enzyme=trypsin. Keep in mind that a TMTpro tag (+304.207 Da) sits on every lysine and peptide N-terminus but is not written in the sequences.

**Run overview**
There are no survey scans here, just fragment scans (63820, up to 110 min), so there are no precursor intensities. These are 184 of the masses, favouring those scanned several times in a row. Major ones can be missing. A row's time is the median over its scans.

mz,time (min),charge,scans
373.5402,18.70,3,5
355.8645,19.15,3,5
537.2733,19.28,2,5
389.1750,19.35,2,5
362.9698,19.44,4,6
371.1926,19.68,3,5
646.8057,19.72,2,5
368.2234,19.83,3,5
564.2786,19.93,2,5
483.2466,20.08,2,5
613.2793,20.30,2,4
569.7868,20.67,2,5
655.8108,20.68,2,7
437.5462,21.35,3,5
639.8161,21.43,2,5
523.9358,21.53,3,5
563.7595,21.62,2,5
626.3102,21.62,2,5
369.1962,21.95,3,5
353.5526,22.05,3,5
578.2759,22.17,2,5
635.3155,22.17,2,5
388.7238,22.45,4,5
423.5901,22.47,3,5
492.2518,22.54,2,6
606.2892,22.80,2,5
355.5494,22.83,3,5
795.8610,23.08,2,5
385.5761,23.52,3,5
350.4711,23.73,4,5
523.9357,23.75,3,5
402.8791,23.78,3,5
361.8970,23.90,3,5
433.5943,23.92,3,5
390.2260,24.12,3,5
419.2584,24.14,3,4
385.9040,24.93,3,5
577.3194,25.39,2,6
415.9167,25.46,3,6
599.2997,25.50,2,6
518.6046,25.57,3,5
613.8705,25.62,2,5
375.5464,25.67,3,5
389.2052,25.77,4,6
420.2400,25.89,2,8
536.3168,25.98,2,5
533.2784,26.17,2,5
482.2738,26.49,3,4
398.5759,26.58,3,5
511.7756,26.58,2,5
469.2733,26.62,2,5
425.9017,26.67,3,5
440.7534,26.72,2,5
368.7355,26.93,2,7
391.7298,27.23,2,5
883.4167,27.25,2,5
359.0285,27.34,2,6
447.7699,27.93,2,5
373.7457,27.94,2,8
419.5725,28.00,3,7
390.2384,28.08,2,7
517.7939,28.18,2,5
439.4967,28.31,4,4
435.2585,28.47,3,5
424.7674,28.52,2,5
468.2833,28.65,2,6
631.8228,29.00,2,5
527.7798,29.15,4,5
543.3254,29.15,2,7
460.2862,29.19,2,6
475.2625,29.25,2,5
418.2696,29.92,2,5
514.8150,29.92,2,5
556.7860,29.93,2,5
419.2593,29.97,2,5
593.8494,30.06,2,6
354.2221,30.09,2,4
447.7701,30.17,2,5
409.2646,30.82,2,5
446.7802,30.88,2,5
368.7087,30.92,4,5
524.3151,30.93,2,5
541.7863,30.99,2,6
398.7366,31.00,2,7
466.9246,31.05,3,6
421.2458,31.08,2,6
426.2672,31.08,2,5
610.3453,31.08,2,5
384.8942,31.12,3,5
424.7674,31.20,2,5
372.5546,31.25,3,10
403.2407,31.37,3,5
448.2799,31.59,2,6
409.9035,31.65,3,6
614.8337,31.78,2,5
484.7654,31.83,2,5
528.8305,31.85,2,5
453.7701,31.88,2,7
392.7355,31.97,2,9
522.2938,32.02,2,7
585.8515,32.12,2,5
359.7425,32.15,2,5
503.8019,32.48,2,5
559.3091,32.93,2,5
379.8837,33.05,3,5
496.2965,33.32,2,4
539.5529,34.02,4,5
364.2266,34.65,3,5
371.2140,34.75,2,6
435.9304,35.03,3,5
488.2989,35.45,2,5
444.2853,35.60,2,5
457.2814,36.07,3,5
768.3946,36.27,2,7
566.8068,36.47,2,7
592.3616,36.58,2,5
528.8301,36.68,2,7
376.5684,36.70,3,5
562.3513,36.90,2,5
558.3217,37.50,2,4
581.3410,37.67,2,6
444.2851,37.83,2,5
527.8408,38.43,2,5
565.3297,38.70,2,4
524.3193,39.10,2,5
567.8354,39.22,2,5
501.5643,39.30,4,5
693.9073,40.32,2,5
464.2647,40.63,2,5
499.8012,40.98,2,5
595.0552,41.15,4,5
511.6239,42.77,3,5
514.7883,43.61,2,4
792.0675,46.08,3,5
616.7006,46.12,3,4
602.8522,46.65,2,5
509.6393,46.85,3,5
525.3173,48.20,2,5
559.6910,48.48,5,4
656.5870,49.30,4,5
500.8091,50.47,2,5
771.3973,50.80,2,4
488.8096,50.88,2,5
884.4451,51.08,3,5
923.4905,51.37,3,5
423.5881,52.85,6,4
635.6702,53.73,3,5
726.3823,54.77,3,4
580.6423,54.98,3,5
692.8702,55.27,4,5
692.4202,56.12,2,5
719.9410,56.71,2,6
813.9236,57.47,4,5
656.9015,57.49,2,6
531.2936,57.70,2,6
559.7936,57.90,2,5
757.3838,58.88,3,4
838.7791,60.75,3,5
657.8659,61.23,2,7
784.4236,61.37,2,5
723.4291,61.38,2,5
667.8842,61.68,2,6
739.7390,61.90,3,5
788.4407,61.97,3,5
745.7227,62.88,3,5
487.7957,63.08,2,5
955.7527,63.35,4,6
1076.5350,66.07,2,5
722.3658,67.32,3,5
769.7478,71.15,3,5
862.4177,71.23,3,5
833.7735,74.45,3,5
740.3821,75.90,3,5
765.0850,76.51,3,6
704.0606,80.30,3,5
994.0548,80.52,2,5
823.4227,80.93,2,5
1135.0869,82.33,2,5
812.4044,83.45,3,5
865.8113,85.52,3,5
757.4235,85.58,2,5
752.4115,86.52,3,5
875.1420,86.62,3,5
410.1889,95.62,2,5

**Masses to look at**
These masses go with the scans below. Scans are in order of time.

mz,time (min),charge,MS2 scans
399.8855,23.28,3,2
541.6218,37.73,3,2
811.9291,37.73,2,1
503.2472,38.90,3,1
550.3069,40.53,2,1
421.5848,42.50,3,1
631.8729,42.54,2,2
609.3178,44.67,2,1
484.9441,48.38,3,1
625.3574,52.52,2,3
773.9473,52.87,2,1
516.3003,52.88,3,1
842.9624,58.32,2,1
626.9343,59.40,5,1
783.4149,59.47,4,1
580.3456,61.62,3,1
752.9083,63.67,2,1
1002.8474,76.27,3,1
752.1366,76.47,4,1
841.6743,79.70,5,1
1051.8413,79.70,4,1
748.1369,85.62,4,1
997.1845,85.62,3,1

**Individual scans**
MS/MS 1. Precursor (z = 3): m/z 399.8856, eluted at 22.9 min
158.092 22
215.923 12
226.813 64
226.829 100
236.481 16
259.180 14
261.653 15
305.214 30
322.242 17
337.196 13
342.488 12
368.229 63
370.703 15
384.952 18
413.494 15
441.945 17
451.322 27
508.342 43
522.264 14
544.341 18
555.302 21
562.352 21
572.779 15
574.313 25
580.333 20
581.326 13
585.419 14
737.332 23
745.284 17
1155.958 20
Best match: unassigned

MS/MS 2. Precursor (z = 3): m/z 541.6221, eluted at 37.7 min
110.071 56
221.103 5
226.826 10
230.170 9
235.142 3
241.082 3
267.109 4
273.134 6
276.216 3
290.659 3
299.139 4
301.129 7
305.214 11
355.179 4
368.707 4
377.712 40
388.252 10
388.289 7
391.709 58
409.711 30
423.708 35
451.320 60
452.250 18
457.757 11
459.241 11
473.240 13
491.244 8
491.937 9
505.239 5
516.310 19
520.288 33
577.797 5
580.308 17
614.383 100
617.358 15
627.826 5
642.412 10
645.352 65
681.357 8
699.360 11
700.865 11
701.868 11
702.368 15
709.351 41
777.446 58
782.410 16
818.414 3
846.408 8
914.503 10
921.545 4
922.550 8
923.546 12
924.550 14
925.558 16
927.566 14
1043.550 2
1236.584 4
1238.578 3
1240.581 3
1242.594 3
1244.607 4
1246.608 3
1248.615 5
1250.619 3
Best match: M[Oxidation]QEHYYK
Confidence: 99%
Assignments: y2 = 614.383 | b3-CH4SO = 645.352 | y1 = 451.320 | y3 = 777.446 | imm(H) = 110.071 | b3 = 709.351 | b4(2+) = 423.708 | precursor-CH4SO(3+) = 520.288 | b2-CH4SO = 516.310 | b1 = 452.250 | b2 = 580.308 | b4-CH4SO = 782.410 | y4(2+) = 457.757 | cleaved tag = 305.214 | y4 = 914.503 | b4 = 846.408 | a3 = 681.357 | internal HY = 301.129 | internal HY-CO = 273.134 | b5(2+) = 505.239 | y6-NH3(2+) = 577.797 | internal EH = 267.109 | a4 = 818.414 | y5 = 1043.550

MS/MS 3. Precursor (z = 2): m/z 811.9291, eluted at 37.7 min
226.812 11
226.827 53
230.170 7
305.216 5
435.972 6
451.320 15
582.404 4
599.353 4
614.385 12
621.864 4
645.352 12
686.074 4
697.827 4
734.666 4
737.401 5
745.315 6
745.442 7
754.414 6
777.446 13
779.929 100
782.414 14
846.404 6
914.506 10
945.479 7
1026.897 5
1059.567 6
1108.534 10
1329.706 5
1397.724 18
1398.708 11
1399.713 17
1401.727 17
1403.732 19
The same neutral mass as scan 2, at another charge and at about the same time. Recurring here: that scan's b4, y1, y2, y3 and y4.
Best match: M[Oxidation]QEHYYK
Confidence: 90%
Assignments: precursor-CH4SO(2+) = 779.929 | y1 = 451.320 | b4-CH4SO = 782.414 | y3 = 777.446 | b3-CH4SO = 645.352 | y2 = 614.385 | y4 = 914.506 | b6-CH4SO = 1108.534 | b5-CH4SO = 945.479 | b4 = 846.404 | cleaved tag = 305.216

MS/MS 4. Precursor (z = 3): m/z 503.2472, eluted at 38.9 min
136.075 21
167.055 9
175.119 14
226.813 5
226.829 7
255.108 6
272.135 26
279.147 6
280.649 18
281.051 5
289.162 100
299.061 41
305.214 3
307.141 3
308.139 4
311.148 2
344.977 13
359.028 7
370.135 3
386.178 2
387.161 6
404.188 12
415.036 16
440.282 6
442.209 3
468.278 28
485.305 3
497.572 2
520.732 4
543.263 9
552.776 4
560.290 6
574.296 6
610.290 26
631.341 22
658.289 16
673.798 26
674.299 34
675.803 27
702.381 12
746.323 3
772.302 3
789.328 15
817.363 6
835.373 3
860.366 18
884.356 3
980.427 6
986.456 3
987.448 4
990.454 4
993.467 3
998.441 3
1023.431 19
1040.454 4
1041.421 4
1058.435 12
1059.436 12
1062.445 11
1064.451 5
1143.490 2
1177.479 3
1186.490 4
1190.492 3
Best match: YYAMDRDNR
Confidence: 99%
Assignments: y2 = 289.162 | b1 = 468.278 | y2-NH3 = 272.135 | b7(2+) = 610.290 | b2 = 631.341 | imm(Y) = 136.075 | y8-NH3 = 1023.431 | y4(2+) = 280.649 | y7-NH3 = 860.366 | y5-NH3 = 658.289 | y6-NH3 = 789.328 | y1 = 175.119 | b3 = 702.381 | y3 = 404.188 | y4-NH3 = 543.263 | y4 = 560.290 | a1 = 440.282 | y3-NH3 = 387.161 | y8(2+) = 520.732 | y8 = 1040.454 | b6(2+) = 552.776 | cleaved tag = 305.214 | precursor-NH3(3+) = 497.572 | y3-H2O = 386.178

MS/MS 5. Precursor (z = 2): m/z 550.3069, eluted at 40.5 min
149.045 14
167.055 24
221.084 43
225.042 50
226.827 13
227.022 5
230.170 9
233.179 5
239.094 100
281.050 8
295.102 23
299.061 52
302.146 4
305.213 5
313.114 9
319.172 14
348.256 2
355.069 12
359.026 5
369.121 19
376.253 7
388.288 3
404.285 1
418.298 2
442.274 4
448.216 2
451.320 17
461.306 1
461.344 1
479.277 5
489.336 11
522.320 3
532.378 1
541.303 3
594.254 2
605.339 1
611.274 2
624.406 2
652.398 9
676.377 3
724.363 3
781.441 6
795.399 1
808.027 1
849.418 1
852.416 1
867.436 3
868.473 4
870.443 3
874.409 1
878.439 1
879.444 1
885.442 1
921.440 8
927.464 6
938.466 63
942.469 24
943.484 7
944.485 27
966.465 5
Best match: ALYESGR
Confidence: 90%
Assignments: y3 = 319.172 | b2 = 489.336 | b3 = 652.398 | b1 = 376.253 | b4 = 781.441 | cleaved tag = 305.213 | y3-NH3 = 302.146 | b5 = 868.473 | y6 = 724.363 | precursor-H2O(2+) = 541.303 | y5-NH3 = 594.254 | a3 = 624.406 | a1 = 348.256 | y4 = 448.216 | y5 = 611.274 | a2 = 461.344

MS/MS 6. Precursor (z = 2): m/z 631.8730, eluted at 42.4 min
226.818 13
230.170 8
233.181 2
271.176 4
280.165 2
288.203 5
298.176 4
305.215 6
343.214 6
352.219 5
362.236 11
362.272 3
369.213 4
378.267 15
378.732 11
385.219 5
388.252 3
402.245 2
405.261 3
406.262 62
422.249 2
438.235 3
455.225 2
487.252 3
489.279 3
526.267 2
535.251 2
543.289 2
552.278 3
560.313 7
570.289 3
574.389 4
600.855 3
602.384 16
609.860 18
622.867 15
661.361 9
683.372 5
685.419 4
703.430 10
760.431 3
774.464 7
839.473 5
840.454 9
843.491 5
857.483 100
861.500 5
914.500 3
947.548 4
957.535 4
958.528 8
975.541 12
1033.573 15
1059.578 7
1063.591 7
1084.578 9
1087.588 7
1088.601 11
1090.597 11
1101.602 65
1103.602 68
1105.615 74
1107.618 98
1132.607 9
Best match: TPVTASNIR
Confidence: 99%
Assignments: y8 = 857.483 | b1 = 406.262 | b3 = 602.384 | precursor-H2O(2+) = 622.867 | a1 = 378.267 | b7 = 975.541 | b4 = 703.430 | y6 = 661.361 | y8-NH3 = 840.454 | y5 = 560.313 | b5 = 774.464 | cleaved tag = 305.215 | y3-NH3 = 385.219 | b6 = 861.500 | y2 = 288.203 | y8-H2O = 839.473 | b6-H2O = 843.491 | y2-NH3 = 271.176 | a3 = 574.389 | b4-H2O = 685.419 | internal PVTA = 369.213 | b7-H2O = 957.535 | a7 = 947.548 | internal PVT = 298.176 | internal PVTASN = 570.289 | y4 = 489.279 | y7 = 760.431 | y3 = 402.245 | internal PVT-H2O = 280.165 | y5-NH3 = 543.289

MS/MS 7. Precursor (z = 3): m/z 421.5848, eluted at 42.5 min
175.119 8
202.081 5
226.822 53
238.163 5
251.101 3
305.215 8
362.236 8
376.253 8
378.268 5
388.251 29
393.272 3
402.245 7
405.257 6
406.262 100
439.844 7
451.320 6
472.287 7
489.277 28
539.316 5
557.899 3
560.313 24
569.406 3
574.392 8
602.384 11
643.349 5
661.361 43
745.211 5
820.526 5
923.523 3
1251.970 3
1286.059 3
Same neutral mass as scan 6, at another charge and at about the same time. Recurring here: that scan's b1, b3, y3, y4, y5 and y6.
Best match: TPVTASNIR
Confidence: 99%
Assignments: b1 = 406.262 | y6 = 661.361 | y4 = 489.277 | y5 = 560.313 | b3 = 602.384 | a3 = 574.392 | cleaved tag = 305.215 | y1 = 175.119 | y3 = 402.245 | a1 = 378.268 | internal SN = 202.081 | y6-H2O = 643.349

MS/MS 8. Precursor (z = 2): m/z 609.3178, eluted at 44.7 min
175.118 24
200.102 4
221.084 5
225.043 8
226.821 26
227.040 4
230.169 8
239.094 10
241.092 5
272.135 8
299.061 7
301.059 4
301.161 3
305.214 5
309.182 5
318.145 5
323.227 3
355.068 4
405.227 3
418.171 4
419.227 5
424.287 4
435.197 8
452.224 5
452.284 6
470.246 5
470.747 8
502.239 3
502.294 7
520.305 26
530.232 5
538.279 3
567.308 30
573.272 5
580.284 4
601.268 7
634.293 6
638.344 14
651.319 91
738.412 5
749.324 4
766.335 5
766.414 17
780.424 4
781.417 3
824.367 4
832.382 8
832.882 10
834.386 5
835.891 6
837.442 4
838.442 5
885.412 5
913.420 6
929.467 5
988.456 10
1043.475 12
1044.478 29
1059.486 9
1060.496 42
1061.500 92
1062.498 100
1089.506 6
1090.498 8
Best match: FDAQYNR
Confidence: 99%
Assignments: y5 = 651.319 | b2 = 567.308 | y1 = 175.118 | b3 = 638.344 | y2-NH3 = 272.135 | y3-NH3 = 435.197 | b1 = 452.284 | y5-NH3 = 634.293 | b5 = 929.467 | cleaved tag = 305.214 | y3 = 452.224 | a1 = 424.287 | y4 = 580.284 | y6-NH3 = 749.324

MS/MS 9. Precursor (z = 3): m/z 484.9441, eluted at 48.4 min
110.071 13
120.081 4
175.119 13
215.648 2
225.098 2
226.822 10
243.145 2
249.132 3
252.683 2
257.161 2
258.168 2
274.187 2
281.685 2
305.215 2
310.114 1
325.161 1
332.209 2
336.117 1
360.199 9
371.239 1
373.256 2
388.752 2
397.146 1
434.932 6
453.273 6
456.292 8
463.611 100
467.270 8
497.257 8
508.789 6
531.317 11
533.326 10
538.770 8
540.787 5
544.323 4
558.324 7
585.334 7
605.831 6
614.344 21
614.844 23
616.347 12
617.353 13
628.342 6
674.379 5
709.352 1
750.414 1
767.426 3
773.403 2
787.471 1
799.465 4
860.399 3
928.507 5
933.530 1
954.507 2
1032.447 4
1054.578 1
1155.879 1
Best match: RETLEM[Oxidation]VVR
Confidence: 90%
Assignments: precursor-CH4SO(3+) = 463.611 | y1 = 175.119 | b5(2+) = 467.270 | y4-CH4SO = 456.292 | y5-CH4SO = 585.334 | y8-CH4SO = 928.507 | b6(2+) = 540.787 | b3-NH3 = 674.379 | y7-CH4SO = 799.465 | y3 = 373.256 | y2 = 274.187 | cleaved tag = 305.215 | y2-NH3 = 257.161 | b5 = 933.530

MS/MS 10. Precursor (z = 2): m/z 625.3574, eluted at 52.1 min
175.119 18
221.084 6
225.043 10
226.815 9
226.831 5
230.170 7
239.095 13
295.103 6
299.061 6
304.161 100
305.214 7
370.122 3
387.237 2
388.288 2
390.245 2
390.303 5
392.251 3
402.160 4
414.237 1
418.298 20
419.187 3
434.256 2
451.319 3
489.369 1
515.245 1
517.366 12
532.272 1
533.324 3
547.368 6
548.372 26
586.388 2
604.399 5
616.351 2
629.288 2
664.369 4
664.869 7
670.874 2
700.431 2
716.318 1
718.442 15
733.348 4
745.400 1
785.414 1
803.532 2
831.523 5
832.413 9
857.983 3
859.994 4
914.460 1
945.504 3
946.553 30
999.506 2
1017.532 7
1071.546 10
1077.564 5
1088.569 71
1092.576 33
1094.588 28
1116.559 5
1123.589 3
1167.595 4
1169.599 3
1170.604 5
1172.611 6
Best match: LVSNIDER
Confidence: 99%
Assignments: y2 = 304.161 | b6 = 946.553 | b1 = 418.298 | y1 = 175.119 | b4 = 718.442 | b2 = 517.366 | y7 = 832.413 | cleaved tag = 305.214 | a1 = 390.303 | b5 = 831.523 | b3 = 604.399 | y6 = 733.348 | y3-NH3 = 402.160 | y3 = 419.187 | y5-NH3 = 629.288 | precursor-H2O(2+) = 616.351 | b4-H2O = 700.431 | b3-H2O = 586.388 | a5 = 803.532 | y4 = 532.272 | internal VSNI = 414.237 | y6-NH3 = 716.318 | y4-NH3 = 515.245 | a2 = 489.369

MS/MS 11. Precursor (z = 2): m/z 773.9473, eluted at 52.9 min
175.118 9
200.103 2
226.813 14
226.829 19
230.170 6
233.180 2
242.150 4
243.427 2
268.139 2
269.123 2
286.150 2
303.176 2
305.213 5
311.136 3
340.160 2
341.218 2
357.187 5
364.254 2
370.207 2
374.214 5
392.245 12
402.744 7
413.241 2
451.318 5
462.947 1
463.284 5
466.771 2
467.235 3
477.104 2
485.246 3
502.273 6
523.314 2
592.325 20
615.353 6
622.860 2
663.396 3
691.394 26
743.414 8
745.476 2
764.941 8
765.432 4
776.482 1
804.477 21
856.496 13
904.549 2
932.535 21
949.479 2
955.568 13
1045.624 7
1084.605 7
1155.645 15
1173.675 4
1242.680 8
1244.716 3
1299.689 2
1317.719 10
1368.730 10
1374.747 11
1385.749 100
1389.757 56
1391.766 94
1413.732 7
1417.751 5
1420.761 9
Best match: SAEVIQIQAQR
Confidence: 99%
Assignments: b4 = 691.394 | b6 = 932.535 | b5 = 804.477 | b3 = 592.325 | y10 = 1155.645 | y8 = 955.568 | y7 = 856.496 | b1 = 392.245 | y1 = 175.118 | y6 = 743.414 | precursor-H2O(2+) = 764.941 | y9 = 1084.605 | b7 = 1045.624 | y4 = 502.273 | y5 = 615.353 | y3-NH3 = 357.187 | b2 = 463.284 | y3 = 374.214 | cleaved tag = 305.213 | b8 = 1173.675 | precursor-NH3(2+) = 765.432 | b9 = 1244.716 | a4 = 663.396 | y4-NH3 = 485.246 | y2-NH3 = 286.150 | y2 = 303.176 | a1 = 364.254 | internal AEVI = 413.241 | internal VIQ = 341.218 | internal QIQ = 370.207 | a5 = 776.482

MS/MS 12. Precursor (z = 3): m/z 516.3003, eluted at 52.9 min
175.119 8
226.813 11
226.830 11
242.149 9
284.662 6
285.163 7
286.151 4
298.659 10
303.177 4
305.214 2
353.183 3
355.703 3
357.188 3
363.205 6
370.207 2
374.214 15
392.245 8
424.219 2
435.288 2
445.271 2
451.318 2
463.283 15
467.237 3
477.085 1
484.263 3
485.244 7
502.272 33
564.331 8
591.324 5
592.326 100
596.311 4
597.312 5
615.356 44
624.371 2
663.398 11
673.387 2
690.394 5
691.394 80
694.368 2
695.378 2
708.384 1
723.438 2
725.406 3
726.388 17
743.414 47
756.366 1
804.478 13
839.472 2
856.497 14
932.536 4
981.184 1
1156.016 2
The same neutral mass as scan 11, in a different charge state and at about the same time. The peaks in common include scan 11's b6, y1, y2, y3, y4, y5, y6 and y7.
Best match: SAEVIQIQAQR
Confidence: 99%
Assignments: b3 = 592.326 | b4 = 691.394 | y6 = 743.414 | y5 = 615.356 | y4 = 502.272 | y6-NH3 = 726.388 | y3 = 374.214 | b2 = 463.283 | y7 = 856.497 | b5 = 804.478 | a4 = 663.398 | internal IQ = 242.149 | b1 = 392.245 | a3 = 564.331 | y1 = 175.119 | y4-NH3 = 485.244 | b6 = 932.536 | y2-NH3 = 286.151 | y2 = 303.177 | y4-H2O = 484.263 | y3-NH3 = 357.188 | internal QIQ = 370.207 | b4-H2O = 673.387 | cleaved tag = 305.214 | b2-H2O = 445.271 | a2 = 435.288 | y7-NH3 = 839.472

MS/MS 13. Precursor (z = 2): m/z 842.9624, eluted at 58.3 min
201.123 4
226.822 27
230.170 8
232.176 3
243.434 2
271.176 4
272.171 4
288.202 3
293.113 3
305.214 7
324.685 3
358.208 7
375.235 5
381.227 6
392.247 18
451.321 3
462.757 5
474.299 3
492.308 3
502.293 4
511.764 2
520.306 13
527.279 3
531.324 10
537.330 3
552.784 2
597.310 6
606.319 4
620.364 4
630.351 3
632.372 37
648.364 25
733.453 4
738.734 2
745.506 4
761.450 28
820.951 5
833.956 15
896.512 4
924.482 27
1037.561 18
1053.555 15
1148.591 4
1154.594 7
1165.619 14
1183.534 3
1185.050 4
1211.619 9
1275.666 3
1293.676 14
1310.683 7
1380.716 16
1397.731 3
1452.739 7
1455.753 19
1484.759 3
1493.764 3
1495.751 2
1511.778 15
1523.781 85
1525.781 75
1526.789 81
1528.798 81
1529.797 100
Best match: SQQLYETGVSLR
Confidence: 99%
Assignments: y6 = 632.372 | b4 = 761.450 | y8 = 924.482 | b3 = 648.364 | y9 = 1037.561 | b1 = 392.247 | b6 = 1053.555 | precursor-H2O(2+) = 833.956 | y11 = 1293.676 | y10 = 1165.619 | b2 = 520.306 | y5 = 531.324 | b8 = 1211.619 | y3-NH3 = 358.208 | b9 = 1310.683 | b7 = 1154.594 | cleaved tag = 305.214 | y3 = 375.235 | y2-NH3 = 271.176 | a3 = 620.364 | b2-H2O = 502.293 | a4 = 733.453 | y10-NH3 = 1148.591 | b10 = 1397.731 | a2 = 492.308 | y11-H2O = 1275.666 | b11-NH3 = 1493.764 | b3-H2O = 630.351 | y2 = 288.202 | y4 = 474.299

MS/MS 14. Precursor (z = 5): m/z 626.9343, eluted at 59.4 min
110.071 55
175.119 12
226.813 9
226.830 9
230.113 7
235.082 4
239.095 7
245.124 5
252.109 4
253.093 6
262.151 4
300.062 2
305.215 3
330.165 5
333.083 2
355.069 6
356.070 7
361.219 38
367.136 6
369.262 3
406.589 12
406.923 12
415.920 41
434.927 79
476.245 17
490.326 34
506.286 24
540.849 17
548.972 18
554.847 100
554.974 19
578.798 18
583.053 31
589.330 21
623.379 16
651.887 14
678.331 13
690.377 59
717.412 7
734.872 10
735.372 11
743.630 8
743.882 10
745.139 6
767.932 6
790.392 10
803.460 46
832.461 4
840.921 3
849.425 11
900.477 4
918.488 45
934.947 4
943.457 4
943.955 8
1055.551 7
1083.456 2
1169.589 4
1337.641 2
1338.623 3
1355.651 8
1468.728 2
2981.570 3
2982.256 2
Best match: KLEEHGMTQLGENHDITLDVSR
Confidence: 99%
Assignments: b4(2+) = 554.847 | b6(3+) = 434.927 | y6 = 690.377 | imm(H) = 110.071 | y7 = 803.460 | y8 = 918.488 | b5(3+) = 415.920 | y3 = 361.219 | b3(2+) = 490.326 | y5 = 589.330 | b9(3+) = 554.974 | y4 = 476.245 | b5(2+) = 623.379 | b6(2+) = 651.887 | y12(2+) = 678.331 | y1 = 175.119 | y13(2+) iso1 = 735.372 | y15(2+) = 849.425 | y13(2+) = 734.872 | y14-NH3(2+) = 790.392 | y12 = 1355.651 | y17(2+) iso1 = 943.955 | y4-NH3(2+) = 230.113 | y9 = 1055.551 | b7(2+) = 717.412 | internal HD = 253.093 | internal NHD = 367.136 | b8(2+) = 767.932 | internal DIT = 330.165 | y2-NH3 = 245.124 | y17(2+) = 943.457 | y17-NH3(2+) = 934.947 | y2 = 262.151 | y10 = 1169.589 | y8-H2O = 900.477 | internal NH = 252.109 | b1(2+) = 369.262 | cleaved tag = 305.215 | y12-NH3 = 1338.623 | y13 = 1468.728 | y12-H2O = 1337.641

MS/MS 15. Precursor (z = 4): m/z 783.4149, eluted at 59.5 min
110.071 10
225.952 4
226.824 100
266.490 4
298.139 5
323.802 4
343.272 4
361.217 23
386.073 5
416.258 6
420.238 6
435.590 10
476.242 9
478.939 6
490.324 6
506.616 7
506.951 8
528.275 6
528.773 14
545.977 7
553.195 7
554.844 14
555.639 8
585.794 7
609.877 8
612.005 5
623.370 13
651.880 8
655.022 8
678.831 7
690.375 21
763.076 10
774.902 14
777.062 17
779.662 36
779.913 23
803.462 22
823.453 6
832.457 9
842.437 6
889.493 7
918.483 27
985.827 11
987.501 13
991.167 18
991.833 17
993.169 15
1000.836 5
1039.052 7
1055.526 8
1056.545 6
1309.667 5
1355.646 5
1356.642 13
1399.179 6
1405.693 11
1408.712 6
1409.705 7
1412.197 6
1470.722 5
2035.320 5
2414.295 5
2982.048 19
The same neutral mass as scan 14, at another charge and at about the same time. Recurring here: scan 14's b5(2+), b6(2+), y3, y4, y6, y7, y8 and y12.
Best match: KLEEHGMTQLGENHDITLDVSR
Confidence: 99%
Assignments: y8 = 918.483 | y3 = 361.217 | y7 = 803.462 | y6 = 690.375 | b4(2+) = 554.844 | b5(2+) = 623.370 | imm(H) = 110.071 | y4 = 476.242 | b6(2+) = 651.880 | b3(2+) = 490.324 | y9(2+) = 528.275 | y12 = 1355.646

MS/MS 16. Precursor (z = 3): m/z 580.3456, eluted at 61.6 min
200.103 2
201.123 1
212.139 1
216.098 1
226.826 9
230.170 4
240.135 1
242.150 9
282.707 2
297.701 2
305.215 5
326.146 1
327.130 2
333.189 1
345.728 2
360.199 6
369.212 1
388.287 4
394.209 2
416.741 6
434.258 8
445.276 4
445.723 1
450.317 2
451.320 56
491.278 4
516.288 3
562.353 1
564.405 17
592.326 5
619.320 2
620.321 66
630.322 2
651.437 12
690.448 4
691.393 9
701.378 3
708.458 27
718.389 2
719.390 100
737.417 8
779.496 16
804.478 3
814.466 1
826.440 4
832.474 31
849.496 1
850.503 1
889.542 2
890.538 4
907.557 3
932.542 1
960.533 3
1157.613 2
Best match: EGEVLQAGSLK
Confidence: 99%
Assignments: b4 = 719.390 | b3 = 620.321 | y1 = 451.320 | b5 = 832.474 | y4 = 708.458 | y2 = 564.405 | y5 = 779.496 | y3 = 651.437 | internal LQ = 242.150 | a4 = 691.393 | b1 = 434.258 | a3 = 592.326 | cleaved tag = 305.215 | b2 = 491.278 | y6-H2O(2+) = 445.276 | y4-H2O = 690.448 | b6 = 960.533 | b4-H2O = 701.378 | y6 = 907.557 | a5 = 804.478 | internal QA = 200.103 | y4-H2O(2+) = 345.728 | y2(2+) = 282.707 | b9-H2O = 1157.613 | y6-H2O = 889.542 | b5-H2O = 814.466 | a6 = 932.542 | internal SL = 201.123 | internal AGS = 216.098

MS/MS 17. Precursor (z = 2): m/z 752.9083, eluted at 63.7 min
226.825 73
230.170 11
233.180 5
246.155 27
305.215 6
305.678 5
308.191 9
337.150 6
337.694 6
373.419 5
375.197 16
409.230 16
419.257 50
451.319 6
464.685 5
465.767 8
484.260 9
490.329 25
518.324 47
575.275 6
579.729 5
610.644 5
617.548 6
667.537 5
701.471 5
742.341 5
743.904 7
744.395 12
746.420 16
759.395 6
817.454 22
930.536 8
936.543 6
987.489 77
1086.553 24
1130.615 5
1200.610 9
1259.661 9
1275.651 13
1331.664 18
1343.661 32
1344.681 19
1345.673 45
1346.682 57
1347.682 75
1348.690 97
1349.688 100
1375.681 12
Best match: NVPMALAEEAR
Confidence: 99%
Assignments: y9 = 987.489 | b1 = 419.257 | b2 = 518.324 | y2 = 246.155 | a2 = 490.329 | y10 = 1086.553 | b5 = 817.454 | y3 = 375.197 | b4 = 746.420 | precursor-NH3(2+) = 744.395 | b9 = 1259.661 | internal PMALA = 484.260 | b6 = 930.536 | precursor-H2O(2+) = 743.904 | y7 = 759.395 | y5 = 575.275 | cleaved tag = 305.215 | b8 = 1130.615

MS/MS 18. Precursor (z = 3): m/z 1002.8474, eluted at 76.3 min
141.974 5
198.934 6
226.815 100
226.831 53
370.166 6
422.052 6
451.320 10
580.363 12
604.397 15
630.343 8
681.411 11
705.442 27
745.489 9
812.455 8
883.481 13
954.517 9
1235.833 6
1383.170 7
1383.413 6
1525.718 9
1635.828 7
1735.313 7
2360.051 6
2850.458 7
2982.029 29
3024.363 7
Best match: SLVTPSTGTEVAEADAM[Oxidation]AAAMTEK picked at isotope +1
Confidence: 85%
Not ruled out: SLVTP[Oxidation]STGTEVAEADAMAAAMTEK picked at isotope +1 (5%)
Localization is not certain.
Assignments, assuming the first: b4 = 705.442 | b3 = 604.397 | y5 = 883.481 | y2 = 580.363 | y3 = 681.411 | y1 = 451.320 | y6 = 954.517 | y4 = 812.455

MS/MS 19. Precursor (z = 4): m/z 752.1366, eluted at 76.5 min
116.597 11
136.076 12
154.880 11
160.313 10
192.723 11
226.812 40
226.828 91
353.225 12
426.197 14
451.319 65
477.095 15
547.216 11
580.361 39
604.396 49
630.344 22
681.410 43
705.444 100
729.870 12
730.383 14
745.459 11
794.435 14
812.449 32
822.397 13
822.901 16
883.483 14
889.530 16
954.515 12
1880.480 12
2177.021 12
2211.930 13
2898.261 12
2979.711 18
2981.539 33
Best match: SLVTPSTGTEVAEADAM[Oxidation]AAAMTEK
Confidence: 70%
Not ruled out: SLVTPSTGTEVAEADAMASAMTEK (20%)
Different peptides fit this precursor.
Assignments, assuming the first: b4 = 705.444 | y1 = 451.319 | b3 = 604.396 | y3 = 681.410 | y2 = 580.361 | y4 = 812.449 | b6 = 889.530 | y5 = 883.483 | y4-H2O = 794.435 | y6 = 954.515

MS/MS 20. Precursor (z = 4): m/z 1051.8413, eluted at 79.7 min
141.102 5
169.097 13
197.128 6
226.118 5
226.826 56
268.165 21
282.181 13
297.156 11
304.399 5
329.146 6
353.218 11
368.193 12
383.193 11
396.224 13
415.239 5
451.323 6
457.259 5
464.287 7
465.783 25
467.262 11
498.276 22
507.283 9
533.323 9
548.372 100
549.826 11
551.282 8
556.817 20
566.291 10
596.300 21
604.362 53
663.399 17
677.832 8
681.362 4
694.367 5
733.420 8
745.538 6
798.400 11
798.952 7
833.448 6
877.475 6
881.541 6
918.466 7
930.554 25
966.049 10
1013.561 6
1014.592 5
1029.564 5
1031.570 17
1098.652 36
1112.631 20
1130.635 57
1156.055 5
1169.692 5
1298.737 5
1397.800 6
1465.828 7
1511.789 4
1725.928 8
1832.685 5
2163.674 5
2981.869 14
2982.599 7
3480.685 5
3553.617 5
Best match: EVAPQTTVPAVQAEPIAAPVPVAPTPAQAPAPAVDPK
Confidence: 90%
Assignments: y2 = 548.372 | b8 = 1130.635 | b3 = 604.362 | y8 = 1098.652 | y6(2+) = 465.783 | y6 = 930.554 | internal VAP = 268.165 | internal PAVQAE = 596.300 | b8-H2O = 1112.631 | y3 = 663.399 | b7 = 1031.570 | internal VAPQ = 396.224 | internal AP = 169.097 | internal PIA = 282.181 | internal PAQA = 368.193 | internal PAVD = 383.193 | internal PIAA = 353.218 | internal PAVQA = 467.262 | internal APQ = 297.156 | y8(2+) = 549.826 | internal PTPAQA = 566.291 | y17(2+) = 966.049 | b2 = 533.323 | y12(2+) = 733.420 | b14 = 1725.928 | internal PAPAVD = 551.282 | y12 = 1465.828 | internal PVPVA = 464.287 | internal VP = 197.128 | y1 = 451.323 | b7-H2O = 1013.561 | internal QAE = 329.146 | b11 = 1397.800 | y9 = 1169.692 | b10 = 1298.737 | internal PQ = 226.118 | internal AP-CO = 141.102

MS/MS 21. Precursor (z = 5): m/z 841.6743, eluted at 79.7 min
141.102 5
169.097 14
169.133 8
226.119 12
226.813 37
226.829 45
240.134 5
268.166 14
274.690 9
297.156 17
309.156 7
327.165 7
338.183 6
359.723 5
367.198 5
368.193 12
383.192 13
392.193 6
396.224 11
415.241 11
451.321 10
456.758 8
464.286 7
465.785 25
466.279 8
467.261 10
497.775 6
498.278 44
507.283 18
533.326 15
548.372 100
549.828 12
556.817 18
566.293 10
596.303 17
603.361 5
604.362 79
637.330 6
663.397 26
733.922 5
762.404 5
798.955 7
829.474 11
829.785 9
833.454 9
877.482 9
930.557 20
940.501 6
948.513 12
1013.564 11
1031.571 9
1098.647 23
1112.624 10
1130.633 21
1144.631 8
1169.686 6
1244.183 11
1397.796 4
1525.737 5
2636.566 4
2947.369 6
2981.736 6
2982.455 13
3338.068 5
Same neutral mass as scan 20, in a different charge state and at about the same time. Shared peaks include scan 20's y1, y2, y3, y6, y6(2+), y8, y8(2+) and y9.
Best match: EVAPQTTVPAVQAEPIAAPVPVAPTPAQAPAPAVDPK
Confidence: 90%
Assignments: y2 = 548.372 | b3 = 604.362 | y3 = 663.397 | y6(2+) = 465.785 | y8 = 1098.647 | b8 = 1130.633 | y6 = 930.557 | internal PAVQAE = 596.303 | internal APQ = 297.156 | b2 = 533.326 | internal AP = 169.097 | internal VAP = 268.166 | internal PAVD = 383.192 | internal PQ = 226.119 | y8(2+) = 549.828 | internal PAQA = 368.193 | internal VAPQ = 396.224 | b7-H2O = 1013.564 | b5 = 829.474 | y1 = 451.321 | internal PTPAQA = 566.293 | b8-H2O = 1112.624 | internal PAVQA = 467.261 | y2(2+) = 274.690 | b7 = 1031.571 | internal PQT-H2O = 309.156 | internal PQT = 327.165 | internal PVPVA = 464.286 | y9 = 1169.686 | internal AAP = 240.134 | internal AP-CO = 141.102 | internal APTP = 367.198 | b11 = 1397.796

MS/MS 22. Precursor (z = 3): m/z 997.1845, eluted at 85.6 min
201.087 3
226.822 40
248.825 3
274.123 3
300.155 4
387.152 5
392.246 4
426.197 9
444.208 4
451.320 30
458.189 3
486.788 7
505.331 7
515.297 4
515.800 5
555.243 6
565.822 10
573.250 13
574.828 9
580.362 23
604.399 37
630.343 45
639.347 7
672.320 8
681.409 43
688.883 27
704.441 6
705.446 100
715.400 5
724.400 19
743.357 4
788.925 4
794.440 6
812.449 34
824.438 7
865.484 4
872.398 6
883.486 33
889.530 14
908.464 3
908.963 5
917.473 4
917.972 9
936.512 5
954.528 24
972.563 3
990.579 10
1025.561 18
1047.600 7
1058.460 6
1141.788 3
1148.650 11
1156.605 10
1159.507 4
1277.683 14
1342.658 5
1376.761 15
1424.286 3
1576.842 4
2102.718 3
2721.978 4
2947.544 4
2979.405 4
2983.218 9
Best match: SLVTPSTGTEVAEADAMAAAMTEK
Confidence: 99%
Assignments: b4 = 705.446 | y3 = 681.409 | b3 = 604.399 | y4 = 812.449 | y5 = 883.486 | y1 = 451.320 | y6 = 954.528 | y2 = 580.362 | y7 = 1025.561 | b11 = 1376.761 | b10 = 1277.683 | b6 = 889.530 | internal PSTGTE = 573.250 | b9 = 1148.650 | y8 = 1156.605 | b7 = 990.579 | b2 = 505.331 | b8 = 1047.600 | y4-H2O = 794.440 | internal AEAD = 387.152 | y10 = 1342.658 | y6-H2O = 936.512 | b1 = 392.246 | internal PSTGT = 444.208 | b13 = 1576.842 | internal EVA = 300.155 | y5-H2O = 865.484 | internal AMA = 274.123 | b7-H2O = 972.563 | internal AE = 201.087

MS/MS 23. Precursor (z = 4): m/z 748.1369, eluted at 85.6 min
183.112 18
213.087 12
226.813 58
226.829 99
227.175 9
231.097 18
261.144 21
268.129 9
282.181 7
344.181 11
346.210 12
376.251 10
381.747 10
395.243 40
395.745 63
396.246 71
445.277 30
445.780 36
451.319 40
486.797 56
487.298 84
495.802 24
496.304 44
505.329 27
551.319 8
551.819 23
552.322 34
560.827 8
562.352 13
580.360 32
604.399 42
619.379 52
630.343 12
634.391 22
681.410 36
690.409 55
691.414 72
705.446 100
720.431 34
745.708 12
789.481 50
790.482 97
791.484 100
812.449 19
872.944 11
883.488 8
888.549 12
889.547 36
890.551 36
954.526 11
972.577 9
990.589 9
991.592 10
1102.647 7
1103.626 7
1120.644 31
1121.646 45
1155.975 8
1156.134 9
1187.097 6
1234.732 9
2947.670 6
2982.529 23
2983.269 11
The same neutral mass as scan 22, at another charge and at about the same time. Shared peaks include that scan's b4, b7, y1, y2, y3, y4, y5 and y6.
Best match: SLVTPSTGTEVAEADAMAAAMTEK
Confidence: 90%
Assignments: b4 = 705.446 | b3 = 604.399 | y1 = 451.319 | y3 = 681.410 | y2 = 580.360 | b2 = 505.329 | y4 = 812.449 | y2-H2O = 562.352 | y6 = 954.526 | b7 iso1 = 991.592 | b7 = 990.589 | b7-H2O = 972.577 | y5 = 883.488

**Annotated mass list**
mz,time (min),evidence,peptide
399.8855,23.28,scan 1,unknown
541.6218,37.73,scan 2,M[Oxidation]QEHYYK
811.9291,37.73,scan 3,M[Oxidation]QEHYYK
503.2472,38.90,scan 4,YYAMDRDNR
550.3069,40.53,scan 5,ALYESGR
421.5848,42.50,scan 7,TPVTASNIR
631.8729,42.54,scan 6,TPVTASNIR
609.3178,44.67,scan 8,FDAQYNR
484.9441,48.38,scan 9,RETLEM[Oxidation]VVR
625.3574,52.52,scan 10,LVSNIDER
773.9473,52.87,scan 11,SAEVIQIQAQR
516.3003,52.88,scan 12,SAEVIQIQAQR
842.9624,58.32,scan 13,SQQLYETGVSLR
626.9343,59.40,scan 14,KLEEHGMTQLGENHDITLDVSR
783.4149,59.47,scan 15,KLEEHGMTQLGENHDITLDVSR
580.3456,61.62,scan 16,EGEVLQAGSLK
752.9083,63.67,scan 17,NVPMALAEEAR
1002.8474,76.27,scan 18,SLVTPSTGTEVAEADAM[Oxidation]AAAMTEK picked at isotope +1 (site uncertain)
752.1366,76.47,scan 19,SLVTPSTGTEVAEADAM[Oxidation]AAAMTEK (uncertain)
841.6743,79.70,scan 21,EVAPQTTVPAVQAEPIAAPVPVAPTPAQAPAPAVDPK
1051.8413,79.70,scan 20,EVAPQTTVPAVQAEPIAAPVPVAPTPAQAPAPAVDPK
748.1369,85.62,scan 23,SLVTPSTGTEVAEADAMAAAMTEK
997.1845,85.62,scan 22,SLVTPSTGTEVAEADAMAAAMTEK